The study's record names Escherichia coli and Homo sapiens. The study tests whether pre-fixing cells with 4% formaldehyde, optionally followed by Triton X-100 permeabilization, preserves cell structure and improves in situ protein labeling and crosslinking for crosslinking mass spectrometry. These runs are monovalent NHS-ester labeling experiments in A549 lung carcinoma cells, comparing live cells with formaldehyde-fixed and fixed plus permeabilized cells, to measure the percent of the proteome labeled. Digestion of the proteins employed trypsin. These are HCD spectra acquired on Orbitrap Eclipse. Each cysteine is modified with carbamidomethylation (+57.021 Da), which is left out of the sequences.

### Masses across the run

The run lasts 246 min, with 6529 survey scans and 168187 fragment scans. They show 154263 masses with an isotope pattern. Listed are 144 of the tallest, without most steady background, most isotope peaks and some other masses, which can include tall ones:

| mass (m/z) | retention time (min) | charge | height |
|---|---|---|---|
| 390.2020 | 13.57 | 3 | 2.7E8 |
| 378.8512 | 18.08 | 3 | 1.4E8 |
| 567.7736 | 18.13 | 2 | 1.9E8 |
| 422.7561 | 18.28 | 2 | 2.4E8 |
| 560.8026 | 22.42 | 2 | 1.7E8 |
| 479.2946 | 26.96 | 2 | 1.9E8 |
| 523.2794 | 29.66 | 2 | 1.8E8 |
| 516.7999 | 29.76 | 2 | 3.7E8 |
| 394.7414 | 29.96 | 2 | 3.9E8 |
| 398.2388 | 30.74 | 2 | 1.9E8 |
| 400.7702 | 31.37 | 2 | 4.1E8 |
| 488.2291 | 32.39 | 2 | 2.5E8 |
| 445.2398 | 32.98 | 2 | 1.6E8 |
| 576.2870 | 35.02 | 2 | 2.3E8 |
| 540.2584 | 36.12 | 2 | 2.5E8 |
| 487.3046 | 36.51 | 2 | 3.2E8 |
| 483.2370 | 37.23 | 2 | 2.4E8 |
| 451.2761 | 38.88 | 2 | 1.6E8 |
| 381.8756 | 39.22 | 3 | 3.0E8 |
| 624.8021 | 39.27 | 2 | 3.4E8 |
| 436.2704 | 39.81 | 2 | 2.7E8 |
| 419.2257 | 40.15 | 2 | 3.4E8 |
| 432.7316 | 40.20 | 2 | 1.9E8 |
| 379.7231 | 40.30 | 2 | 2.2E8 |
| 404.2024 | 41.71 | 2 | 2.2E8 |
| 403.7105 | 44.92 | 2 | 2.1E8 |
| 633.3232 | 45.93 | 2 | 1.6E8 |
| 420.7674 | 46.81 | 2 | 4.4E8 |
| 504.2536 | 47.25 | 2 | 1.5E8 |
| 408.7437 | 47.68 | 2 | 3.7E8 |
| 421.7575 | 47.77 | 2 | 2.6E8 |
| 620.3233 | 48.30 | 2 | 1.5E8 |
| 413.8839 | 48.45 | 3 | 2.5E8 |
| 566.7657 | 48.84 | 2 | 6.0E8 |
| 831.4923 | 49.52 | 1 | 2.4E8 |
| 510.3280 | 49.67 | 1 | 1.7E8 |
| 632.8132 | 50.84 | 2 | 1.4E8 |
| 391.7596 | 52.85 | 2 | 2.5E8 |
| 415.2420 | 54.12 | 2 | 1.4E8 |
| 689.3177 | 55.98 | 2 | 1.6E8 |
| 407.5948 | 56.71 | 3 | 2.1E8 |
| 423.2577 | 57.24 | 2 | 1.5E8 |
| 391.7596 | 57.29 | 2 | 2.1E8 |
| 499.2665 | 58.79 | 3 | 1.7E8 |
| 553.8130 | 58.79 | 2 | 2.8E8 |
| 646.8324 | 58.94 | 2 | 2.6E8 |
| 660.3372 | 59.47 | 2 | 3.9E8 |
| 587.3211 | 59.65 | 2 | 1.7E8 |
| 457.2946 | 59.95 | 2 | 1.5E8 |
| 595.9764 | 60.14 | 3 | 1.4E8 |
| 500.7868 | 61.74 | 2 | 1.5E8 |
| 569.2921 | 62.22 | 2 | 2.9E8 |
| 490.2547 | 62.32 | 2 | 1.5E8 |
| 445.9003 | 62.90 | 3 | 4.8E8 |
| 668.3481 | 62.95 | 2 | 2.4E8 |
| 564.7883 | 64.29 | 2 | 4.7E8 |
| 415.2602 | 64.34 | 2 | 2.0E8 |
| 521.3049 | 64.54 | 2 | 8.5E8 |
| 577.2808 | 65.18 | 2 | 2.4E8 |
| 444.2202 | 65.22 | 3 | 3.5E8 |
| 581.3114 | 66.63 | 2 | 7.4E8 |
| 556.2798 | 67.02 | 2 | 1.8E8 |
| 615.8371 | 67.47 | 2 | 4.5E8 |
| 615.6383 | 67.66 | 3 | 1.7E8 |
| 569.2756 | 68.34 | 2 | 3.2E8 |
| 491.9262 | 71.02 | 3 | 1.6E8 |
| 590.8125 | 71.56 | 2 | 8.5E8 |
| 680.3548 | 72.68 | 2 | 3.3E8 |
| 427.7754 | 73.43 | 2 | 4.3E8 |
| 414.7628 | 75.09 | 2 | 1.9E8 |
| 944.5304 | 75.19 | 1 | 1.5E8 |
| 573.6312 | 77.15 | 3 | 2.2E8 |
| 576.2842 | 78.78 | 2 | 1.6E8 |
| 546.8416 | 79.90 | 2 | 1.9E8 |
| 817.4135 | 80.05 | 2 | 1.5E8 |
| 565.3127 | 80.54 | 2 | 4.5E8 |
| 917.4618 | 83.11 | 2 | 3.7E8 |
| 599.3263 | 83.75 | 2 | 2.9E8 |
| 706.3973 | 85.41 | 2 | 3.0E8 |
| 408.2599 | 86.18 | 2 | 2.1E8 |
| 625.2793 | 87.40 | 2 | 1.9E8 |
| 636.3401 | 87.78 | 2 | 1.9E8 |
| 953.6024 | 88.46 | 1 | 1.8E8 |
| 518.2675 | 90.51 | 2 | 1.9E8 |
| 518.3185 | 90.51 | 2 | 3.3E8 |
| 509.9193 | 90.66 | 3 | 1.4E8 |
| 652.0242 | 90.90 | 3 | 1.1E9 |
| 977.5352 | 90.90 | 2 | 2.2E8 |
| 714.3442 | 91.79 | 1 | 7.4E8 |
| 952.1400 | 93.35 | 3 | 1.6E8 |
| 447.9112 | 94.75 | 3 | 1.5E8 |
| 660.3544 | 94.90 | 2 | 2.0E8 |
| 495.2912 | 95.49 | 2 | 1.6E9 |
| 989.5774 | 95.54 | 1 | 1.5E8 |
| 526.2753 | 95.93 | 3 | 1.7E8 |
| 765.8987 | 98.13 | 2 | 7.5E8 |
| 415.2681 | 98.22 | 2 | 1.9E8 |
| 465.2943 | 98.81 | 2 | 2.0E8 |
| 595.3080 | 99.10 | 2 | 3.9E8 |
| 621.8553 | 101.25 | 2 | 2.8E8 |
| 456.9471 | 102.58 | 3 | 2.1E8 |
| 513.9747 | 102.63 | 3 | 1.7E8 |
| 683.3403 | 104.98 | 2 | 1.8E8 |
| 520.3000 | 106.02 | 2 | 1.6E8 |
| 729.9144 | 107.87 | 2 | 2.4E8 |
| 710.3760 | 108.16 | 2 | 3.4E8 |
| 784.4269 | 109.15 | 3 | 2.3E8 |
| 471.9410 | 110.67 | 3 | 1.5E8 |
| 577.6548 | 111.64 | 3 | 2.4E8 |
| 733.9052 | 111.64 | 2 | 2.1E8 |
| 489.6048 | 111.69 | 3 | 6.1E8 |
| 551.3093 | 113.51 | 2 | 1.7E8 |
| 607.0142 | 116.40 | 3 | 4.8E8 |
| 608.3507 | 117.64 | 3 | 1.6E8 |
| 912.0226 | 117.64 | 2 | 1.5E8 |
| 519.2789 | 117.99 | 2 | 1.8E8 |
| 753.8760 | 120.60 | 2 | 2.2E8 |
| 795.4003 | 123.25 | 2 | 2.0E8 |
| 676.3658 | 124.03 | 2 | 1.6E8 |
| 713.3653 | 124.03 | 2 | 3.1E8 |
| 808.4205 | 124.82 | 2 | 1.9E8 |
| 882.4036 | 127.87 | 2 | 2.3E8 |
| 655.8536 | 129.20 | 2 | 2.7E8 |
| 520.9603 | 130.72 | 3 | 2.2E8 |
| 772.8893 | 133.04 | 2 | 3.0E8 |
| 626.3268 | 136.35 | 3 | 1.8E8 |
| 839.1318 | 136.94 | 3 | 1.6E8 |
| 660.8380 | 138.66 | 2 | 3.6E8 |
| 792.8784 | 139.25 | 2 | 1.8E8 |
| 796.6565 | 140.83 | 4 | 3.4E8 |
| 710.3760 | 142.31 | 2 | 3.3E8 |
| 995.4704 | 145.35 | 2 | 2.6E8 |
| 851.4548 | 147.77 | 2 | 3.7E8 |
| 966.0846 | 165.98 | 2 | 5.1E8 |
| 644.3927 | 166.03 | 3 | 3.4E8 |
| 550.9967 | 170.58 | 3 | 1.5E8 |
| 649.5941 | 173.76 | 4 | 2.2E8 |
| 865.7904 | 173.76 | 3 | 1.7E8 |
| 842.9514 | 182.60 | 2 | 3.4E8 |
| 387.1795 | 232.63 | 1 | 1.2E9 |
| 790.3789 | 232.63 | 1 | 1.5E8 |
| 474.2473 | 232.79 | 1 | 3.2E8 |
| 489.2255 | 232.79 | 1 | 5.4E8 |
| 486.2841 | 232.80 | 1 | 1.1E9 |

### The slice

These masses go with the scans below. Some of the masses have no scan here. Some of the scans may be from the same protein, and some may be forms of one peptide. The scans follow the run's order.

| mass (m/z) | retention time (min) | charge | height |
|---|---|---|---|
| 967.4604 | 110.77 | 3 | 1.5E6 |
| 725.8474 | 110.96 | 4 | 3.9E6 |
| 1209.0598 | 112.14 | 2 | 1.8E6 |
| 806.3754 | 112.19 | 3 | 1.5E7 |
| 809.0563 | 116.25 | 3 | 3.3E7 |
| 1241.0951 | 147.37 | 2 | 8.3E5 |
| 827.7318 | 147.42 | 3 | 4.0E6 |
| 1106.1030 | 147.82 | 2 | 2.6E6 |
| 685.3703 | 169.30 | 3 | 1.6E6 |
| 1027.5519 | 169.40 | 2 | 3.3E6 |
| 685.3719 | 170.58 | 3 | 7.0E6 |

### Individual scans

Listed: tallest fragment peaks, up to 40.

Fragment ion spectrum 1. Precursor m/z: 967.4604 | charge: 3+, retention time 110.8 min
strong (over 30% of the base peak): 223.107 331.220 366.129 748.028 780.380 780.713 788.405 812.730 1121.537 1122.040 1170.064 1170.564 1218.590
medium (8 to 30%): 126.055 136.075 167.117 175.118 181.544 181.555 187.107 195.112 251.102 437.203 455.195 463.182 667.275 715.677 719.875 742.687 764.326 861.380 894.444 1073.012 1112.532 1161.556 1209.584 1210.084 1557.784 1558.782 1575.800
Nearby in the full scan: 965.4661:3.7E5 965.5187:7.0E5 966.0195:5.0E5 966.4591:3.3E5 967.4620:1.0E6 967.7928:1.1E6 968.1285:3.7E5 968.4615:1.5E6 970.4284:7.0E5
Possible sequences: {"SYDVPPPPMEPDHPFYSNISK(prop)DRR": "35%"}
Protein: Phosphoglycerate mutase 1 (PGAM1, P18669) (or a close relative), if the peptide is right
Peak labels: 136.08 = Y immonium; 167.12 = internal PP-CO; 175.12 = y1; 195.11 = internal PP; 223.11 = a2; 251.10 = b2; 331.22 = y2; 366.13 = b3; 455.20 = internal PPME; 667.28 = internal PPMEPD; 719.88 = y11^2+; 788.41 = y12^2+; 894.44 = y14^2+; 1073.01 = y17^2+; 1112.53 = y18-H2O^2+; 1121.54 = y18^2+; 1122.04 = y18^2+ isotope; 1161.56 = y19-NH3^2+; 1170.06 = y19^2+; 1170.56 = y19^2+ isotope; 1209.58 = y20-H2O^2+; 1210.08 = y20-NH3^2+; 1218.59 = y20^2+; 1557.78 = y12-H2O; 1558.78 = y12-NH3; 1575.80 = y12

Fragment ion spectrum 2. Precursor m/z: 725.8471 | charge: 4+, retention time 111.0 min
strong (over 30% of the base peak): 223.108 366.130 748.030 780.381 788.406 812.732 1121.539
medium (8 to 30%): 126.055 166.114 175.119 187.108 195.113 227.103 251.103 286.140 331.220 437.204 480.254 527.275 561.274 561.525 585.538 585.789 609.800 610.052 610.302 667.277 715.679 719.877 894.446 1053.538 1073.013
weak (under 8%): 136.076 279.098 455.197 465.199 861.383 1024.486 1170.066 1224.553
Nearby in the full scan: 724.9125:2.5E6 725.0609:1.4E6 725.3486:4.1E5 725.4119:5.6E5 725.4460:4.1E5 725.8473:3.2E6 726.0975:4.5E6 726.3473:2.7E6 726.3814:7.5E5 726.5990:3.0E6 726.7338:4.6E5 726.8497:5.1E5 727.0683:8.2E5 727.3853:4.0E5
Possible sequences: {"SYDVPPPPMEPDHPFYSNISK(prop)DRR": "85%"}
Protein: Phosphoglycerate mutase 1 (PGAM1, P18669) (or a close relative)
Peak labels: 136.08 = Y immonium; 166.11 = y2^2+; 175.12 = y1; 195.11 = internal PP; 223.11 = a2; 227.10 = internal EP; 251.10 = b2; 279.10 = internal YD; 331.22 = y2; 366.13 = b3; 437.20 = a4; 455.20 = internal PPME; 465.20 = b4; 480.25 = y11^3+; 667.28 = internal PPMEPD; 715.68 = y17^3+; 719.88 = y11^2+; 748.03 = y18^3+; 780.38 = y19^3+; 788.41 = y12^2+; 812.73 = y20^3+; 894.45 = y14^2+; 1024.49 = y16^2+; 1073.01 = y17^2+; 1121.54 = y18^2+; 1170.07 = y19^2+

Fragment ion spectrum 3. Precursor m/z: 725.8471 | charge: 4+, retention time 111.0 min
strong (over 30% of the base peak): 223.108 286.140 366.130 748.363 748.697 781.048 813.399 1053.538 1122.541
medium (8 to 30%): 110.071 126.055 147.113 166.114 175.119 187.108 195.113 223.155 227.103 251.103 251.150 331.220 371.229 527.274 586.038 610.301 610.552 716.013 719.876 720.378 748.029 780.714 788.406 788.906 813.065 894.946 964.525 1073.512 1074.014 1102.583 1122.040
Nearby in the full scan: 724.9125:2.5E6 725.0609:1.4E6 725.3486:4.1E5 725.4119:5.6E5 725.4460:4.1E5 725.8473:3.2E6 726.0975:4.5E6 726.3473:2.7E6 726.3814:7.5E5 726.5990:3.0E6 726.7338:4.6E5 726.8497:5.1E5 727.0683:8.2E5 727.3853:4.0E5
The same neutral mass and time as scan 2, whose b2, b3, y2, y2^2+, y11^2+, y12^2+ and y18^3+ are here too. So this is probably the same peptide, although on its own this scan gives no match.
Possible sequences: not identified

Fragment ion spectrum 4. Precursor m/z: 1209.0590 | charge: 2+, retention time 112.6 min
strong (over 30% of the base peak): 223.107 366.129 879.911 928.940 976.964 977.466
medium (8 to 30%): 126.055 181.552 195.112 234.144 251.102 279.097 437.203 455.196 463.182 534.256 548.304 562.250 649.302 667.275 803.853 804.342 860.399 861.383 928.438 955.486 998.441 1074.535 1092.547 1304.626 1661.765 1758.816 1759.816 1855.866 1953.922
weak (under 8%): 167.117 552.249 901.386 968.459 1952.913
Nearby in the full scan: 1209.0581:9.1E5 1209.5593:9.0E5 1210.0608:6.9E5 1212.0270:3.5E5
Relative to scan 2, the neutral mass is about 483.26 Da lighter. Recurring here: scan 2's b2 and b3. Shifted by that mass, divided by the ion's charge: scan 2's y18^2+ to 879.91 (y15^2+ here), y19^2+ to 928.44 (y16^2+ here).
Possible sequences: {"SYDVPPPPMEPDHPFYSNISK": "99%"}
Protein: Phosphoglycerate mutase 1 (PGAM1, P18669) (or a close relative)
Peak labels: 167.12 = internal PP-CO; 195.11 = internal PP; 223.11 = a2; 234.14 = y2; 251.10 = b2; 279.10 = internal YD; 366.13 = b3; 455.20 = internal PPME; 534.26 = a5; 548.30 = y5; 552.25 = internal PPPME; 562.25 = b5; 649.30 = internal PPPPME; 667.28 = internal PPMEPD; 879.91 = y15^2+; 928.44 = y16^2+; 928.94 = y16^2+ isotope; 955.49 = y8; 968.46 = y17-NH3^2+; 976.96 = y17^2+; 977.47 = y17^2+ isotope; 1074.54 = y9-H2O; 1092.55 = y9; 1304.63 = y11; 1661.77 = y14; 1758.82 = y15; 1759.82 = y15 isotope; 1855.87 = y16; 1952.91 = y17; 1953.92 = y17 isotope

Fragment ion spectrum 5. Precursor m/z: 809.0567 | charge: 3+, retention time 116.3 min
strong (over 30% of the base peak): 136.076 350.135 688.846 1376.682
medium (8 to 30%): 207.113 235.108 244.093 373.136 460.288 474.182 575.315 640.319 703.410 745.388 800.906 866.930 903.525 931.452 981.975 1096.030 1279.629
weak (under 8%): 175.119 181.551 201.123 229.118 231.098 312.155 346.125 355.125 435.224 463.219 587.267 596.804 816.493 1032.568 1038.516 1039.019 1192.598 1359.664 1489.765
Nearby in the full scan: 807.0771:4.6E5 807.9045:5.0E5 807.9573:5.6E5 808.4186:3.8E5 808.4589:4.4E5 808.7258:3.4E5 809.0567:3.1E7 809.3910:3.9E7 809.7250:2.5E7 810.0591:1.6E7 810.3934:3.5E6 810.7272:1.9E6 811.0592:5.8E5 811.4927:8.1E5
Possible sequences: {"YADLTEDQLPSCESLKDTIAR": "99%"}
Protein: Phosphoglycerate mutase 1 (PGAM1, P18669)
Peak labels: 136.08 = Y immonium; 175.12 = y1; 201.12 = internal SL; 207.11 = a2; 229.12 = internal DL; 231.10 = internal TE; 235.11 = b2; 244.09 = internal DQ; 346.13 = internal TED; 350.14 = b3; 355.13 = internal EDQ-H2O; 373.14 = internal EDQ; 435.22 = a4; 460.29 = y4; 463.22 = b4; 474.18 = internal TEDQ; 575.32 = y5; 596.80 = y10^2+; 640.32 = y11^2+; 688.85 = y12^2+; 703.41 = y6; 745.39 = y13^2+; 800.91 = y14-NH3^2+; 816.49 = y7; 866.93 = y15^2+; 903.53 = y8; 931.45 = y16^2+; 981.98 = y17^2+; 1032.57 = y9; 1038.52 = y18^2+; 1039.02 = y18^2+ isotope; 1096.03 = y19^2+; 1192.60 = y10; 1279.63 = y11; 1359.66 = y12-NH3; 1376.68 = y12; 1489.77 = y13

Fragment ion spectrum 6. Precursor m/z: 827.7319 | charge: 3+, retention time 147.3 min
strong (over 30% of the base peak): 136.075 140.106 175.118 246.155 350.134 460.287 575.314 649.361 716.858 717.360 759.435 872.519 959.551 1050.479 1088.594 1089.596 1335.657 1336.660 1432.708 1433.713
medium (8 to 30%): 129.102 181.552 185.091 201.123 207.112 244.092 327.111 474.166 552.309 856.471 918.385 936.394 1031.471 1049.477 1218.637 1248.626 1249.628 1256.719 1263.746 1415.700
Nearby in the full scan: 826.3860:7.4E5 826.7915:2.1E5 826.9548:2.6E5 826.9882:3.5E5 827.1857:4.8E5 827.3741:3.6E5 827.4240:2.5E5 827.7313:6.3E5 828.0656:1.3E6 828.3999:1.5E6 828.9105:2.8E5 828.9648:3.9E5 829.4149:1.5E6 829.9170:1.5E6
Compared with scan 5, this peptide measures about 56.03 Da heavier. The peaks in common include scan 5's b3, y1, y4 and y5. Shifted by that mass: that scan's y6 to 759.44, y7 to 872.52, y8 to 959.55, y9 to 1088.59, y10 to 1248.63.
Possible sequences: {"YADLTEDQLPSCESLK(prop)DTIAR": "90%"}
Protein: Phosphoglycerate mutase 1 (PGAM1, P18669)
Peak labels: 136.08 = Y immonium; 175.12 = y1; 185.09 = internal PS; 201.12 = internal SL; 207.11 = a2; 244.09 = internal DQ; 246.16 = y2; 350.13 = b3; 460.29 = y4; 474.17 = internal PSCE; 575.31 = y5; 716.86 = y12^2+; 717.36 = y12^2+ isotope; 759.44 = y6; 872.52 = y7; 918.39 = b8-H2O; 936.39 = b8; 959.55 = y8; 1031.47 = b9-H2O; 1049.48 = b9; 1050.48 = b9 isotope; 1088.59 = y9; 1089.60 = y9 isotope; 1248.63 = y10; 1249.63 = y10 isotope; 1335.66 = y11; 1336.66 = y11 isotope; 1432.71 = y12; 1433.71 = y12 isotope

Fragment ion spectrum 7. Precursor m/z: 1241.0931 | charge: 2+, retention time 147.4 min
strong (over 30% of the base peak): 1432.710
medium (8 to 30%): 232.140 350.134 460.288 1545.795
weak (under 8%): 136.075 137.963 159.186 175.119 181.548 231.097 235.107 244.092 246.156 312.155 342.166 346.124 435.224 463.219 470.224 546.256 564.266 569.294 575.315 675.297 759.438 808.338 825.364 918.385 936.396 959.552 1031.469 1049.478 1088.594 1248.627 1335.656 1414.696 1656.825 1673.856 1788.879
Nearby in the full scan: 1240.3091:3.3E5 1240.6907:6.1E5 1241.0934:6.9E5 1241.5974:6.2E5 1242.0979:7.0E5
The same neutral mass as scan 6, at another charge and at about the same time. Recurring here: scan 6's y4, y5, y6, y8, y9, y10, y11 and y12.
Possible sequences: {"YADLTEDQLPSCESLK(prop)DTIAR": "90%"}
Protein: Phosphoglycerate mutase 1 (PGAM1, P18669)
Peak labels: 136.08 = Y immonium; 175.12 = y1; 231.10 = internal TE; 235.11 = b2; 244.09 = internal DQ; 246.16 = y2; 346.12 = internal TED; 350.13 = b3; 435.22 = a4; 460.29 = y4; 463.22 = b4; 546.26 = b5-H2O; 564.27 = b5; 575.32 = y5; 675.30 = b6-H2O; 759.44 = y6; 808.34 = b7; 918.39 = b8-H2O; 936.40 = b8; 959.55 = y8; 1031.47 = b9-H2O; 1049.48 = b9; 1088.59 = y9; 1248.63 = y10; 1335.66 = y11; 1414.70 = y12-H2O; 1432.71 = y12; 1545.80 = y13; 1656.83 = y14-NH3; 1673.86 = y14; 1788.88 = y15

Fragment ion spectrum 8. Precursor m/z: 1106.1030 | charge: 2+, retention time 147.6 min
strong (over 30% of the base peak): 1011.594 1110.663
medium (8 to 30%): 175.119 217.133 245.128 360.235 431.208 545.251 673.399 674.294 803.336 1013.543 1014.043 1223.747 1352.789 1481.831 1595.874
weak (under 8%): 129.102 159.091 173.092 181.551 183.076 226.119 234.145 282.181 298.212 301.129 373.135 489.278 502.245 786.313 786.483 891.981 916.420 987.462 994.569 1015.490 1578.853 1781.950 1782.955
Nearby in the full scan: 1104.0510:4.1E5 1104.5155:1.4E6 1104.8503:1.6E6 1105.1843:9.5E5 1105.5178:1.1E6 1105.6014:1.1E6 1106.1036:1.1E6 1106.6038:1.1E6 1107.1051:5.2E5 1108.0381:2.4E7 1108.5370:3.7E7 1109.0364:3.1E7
Possible sequences: {"ALPFWNEEIVPQIK(prop)EGKR isolated at M+1": "90%"}
Protein: Phosphoglycerate mutase 1 (PGAM1, P18669) (or a close relative)
Peak labels: 159.09 = W immonium; 175.12 = y1; 217.13 = internal PF-CO; 226.12 = internal PQ; 245.13 = internal PF; 282.18 = b3; 298.21 = internal IK(prop); 301.13 = internal WN; 360.24 = y3; 373.14 = internal NEE; 431.21 = internal PFW; 489.28 = y4; 545.25 = internal PFWN; 673.40 = y5; 674.29 = internal PFWNE; 786.48 = y6; 803.34 = internal PFWNEE; 987.46 = b8; 994.57 = y8-NH3; 1011.59 = y8; 1013.54 = y16^2+; 1014.04 = y16^2+ isotope; 1110.66 = y9; 1223.75 = y10; 1352.79 = y11; 1481.83 = y12; 1578.85 = y13-NH3; 1595.87 = y13; 1781.95 = y14; 1782.96 = y14 isotope

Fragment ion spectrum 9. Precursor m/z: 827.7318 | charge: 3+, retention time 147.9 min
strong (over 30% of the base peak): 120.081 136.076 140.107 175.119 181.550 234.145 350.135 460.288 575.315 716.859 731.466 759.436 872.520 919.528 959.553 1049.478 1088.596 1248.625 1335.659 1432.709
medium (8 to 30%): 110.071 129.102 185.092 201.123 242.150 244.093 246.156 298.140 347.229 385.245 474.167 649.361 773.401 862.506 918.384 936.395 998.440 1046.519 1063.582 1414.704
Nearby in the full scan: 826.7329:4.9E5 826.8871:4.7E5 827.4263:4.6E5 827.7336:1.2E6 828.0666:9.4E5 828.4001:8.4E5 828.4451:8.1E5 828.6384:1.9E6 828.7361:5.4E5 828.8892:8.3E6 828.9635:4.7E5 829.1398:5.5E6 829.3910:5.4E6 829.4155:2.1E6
Same precursor as scan 6. Recurring here: scan 6's y6, y7, y8, y9, y10, y11, y12 and y12^2+.
Possible sequences: {"YADLTEDQLPSCESLK(prop)DTIAR": "90%"}
Protein: Phosphoglycerate mutase 1 (PGAM1, P18669)
Peak labels: 136.08 = Y immonium; 175.12 = y1; 185.09 = internal PS; 201.12 = internal SL; 242.15 = internal QL; 244.09 = internal DQ; 246.16 = y2; 350.14 = b3; 385.25 = internal SLK(prop); 460.29 = y4; 474.17 = internal PSCE; 575.32 = y5; 716.86 = y12^2+; 759.44 = y6; 773.40 = y13^2+; 872.52 = y7; 918.38 = b8-H2O; 936.40 = b8; 959.55 = y8; 1049.48 = b9; 1088.60 = y9; 1248.63 = y10; 1335.66 = y11; 1414.70 = y12-H2O; 1432.71 = y12

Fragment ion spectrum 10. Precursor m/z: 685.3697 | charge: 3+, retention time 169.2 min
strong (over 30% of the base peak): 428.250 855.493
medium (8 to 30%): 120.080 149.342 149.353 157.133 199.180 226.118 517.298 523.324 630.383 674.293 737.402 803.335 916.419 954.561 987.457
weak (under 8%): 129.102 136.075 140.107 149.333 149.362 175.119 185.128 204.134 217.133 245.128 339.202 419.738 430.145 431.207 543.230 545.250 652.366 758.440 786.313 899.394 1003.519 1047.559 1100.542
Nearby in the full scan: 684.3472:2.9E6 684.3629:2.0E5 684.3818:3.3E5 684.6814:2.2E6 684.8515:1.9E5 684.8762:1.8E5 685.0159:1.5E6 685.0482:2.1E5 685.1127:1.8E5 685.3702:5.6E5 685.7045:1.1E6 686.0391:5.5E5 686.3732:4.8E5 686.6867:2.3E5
Possible sequences: {"ALPFWNEEIVPQIK(prop)EGK": "90%"}
Protein: Phosphoglycerate mutase 1 (PGAM1, P18669) (or a close relative)
Peak labels: 120.08 = F immonium; 129.10 = y1-H2O; 157.13 = a2; 185.13 = b2; 204.13 = y2; 217.13 = internal PF-CO; 226.12 = internal PQ; 245.13 = internal PF; 339.20 = internal PQI; 419.74 = y7-NH3^2+; 428.25 = y7^2+; 431.21 = internal PFW; 517.30 = y4; 523.32 = internal PQIK(prop); 545.25 = internal PFWN; 630.38 = y5; 652.37 = internal PQIK(prop)E; 674.29 = internal PFWNE; 758.44 = y6; 803.34 = internal PFWNEE; 855.49 = y7; 954.56 = y8; 987.46 = b8; 1100.54 = b9

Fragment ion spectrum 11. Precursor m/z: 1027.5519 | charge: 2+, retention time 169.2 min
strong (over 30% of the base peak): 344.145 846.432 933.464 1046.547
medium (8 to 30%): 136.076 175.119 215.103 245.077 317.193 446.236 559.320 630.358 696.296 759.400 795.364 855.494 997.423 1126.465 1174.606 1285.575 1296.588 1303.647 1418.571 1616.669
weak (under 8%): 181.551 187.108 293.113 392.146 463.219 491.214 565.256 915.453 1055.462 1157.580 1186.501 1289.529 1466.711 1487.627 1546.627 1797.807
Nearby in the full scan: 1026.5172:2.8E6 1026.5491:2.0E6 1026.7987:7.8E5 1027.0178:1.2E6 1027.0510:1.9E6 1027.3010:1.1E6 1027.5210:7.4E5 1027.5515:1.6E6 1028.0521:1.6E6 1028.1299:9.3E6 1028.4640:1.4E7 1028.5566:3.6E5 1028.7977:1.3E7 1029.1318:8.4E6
Possible sequences: {"ALPFWNEEIVPQIKEGK(prop)": "40%"}
Protein: Phosphoglycerate mutase 1 (PGAM1, P18669) (or a close relative), if the peptide is right
Peak labels: 855.49 = y7

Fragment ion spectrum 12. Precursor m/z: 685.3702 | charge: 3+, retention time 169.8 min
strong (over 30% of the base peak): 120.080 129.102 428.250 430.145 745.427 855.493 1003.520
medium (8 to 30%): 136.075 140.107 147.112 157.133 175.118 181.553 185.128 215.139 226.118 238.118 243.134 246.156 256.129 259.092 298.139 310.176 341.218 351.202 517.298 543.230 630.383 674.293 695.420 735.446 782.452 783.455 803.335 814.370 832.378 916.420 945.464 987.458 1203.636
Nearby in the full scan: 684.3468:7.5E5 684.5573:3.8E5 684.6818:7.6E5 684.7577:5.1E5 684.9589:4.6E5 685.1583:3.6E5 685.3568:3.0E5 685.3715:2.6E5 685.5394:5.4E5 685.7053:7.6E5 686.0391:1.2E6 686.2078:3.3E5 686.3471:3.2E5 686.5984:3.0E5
Possible sequences: {"ALPFWNEEIVPQIK(prop)EGK": "35%"}
Protein: Phosphoglycerate mutase 1 (PGAM1, P18669) (or a close relative), if the peptide is right
Peak labels: 120.08 = F immonium; 129.10 = y1-H2O; 147.11 = y1; 157.13 = a2; 185.13 = b2; 428.25 = y7^2+; 517.30 = y4; 630.38 = y5; 674.29 = internal PFWNE; 803.34 = internal PFWNEE; 855.49 = y7; 987.46 = b8

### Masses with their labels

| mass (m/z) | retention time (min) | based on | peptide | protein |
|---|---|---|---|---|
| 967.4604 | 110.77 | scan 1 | SYDVPPPPMEPDHPFYSNISK(prop)DRR (only a guess) | PGAM1 (or a close relative), if the peptide is right |
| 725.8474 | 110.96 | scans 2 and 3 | SYDVPPPPMEPDHPFYSNISK(prop)DRR | PGAM1 (or a close relative) |
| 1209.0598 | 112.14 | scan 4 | SYDVPPPPMEPDHPFYSNISK | PGAM1 (or a close relative) |
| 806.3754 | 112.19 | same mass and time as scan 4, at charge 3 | SYDVPPPPMEPDHPFYSNISK | PGAM1 (or a close relative) |
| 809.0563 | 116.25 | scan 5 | YADLTEDQLPSCESLKDTIAR | PGAM1 |
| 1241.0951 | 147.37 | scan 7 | YADLTEDQLPSCESLK(prop)DTIAR | PGAM1 |
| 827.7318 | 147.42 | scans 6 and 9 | YADLTEDQLPSCESLK(prop)DTIAR | PGAM1 |
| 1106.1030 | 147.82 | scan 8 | ALPFWNEEIVPQIK(prop)EGKR isolated at M+1 | PGAM1 (or a close relative) |
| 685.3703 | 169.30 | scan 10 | ALPFWNEEIVPQIK(prop)EGK | PGAM1 (or a close relative) |
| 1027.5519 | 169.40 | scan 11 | ALPFWNEEIVPQIKEGK(prop) (only a guess) | PGAM1 (or a close relative), if the peptide is right |
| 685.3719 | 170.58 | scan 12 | ALPFWNEEIVPQIK(prop)EGK (only a guess) | PGAM1 (or a close relative), if the peptide is right |

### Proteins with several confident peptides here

- Scans 2, 4, 5, 6, 7, 8, 9 and 10: 5 peptides of Phosphoglycerate mutase 1 (PGAM1, P18669). These scans cover residues 118-180 of its 254 residues. 4 of the peptides could also come from a close relative. Scans 1, 11 and 12 may belong here too.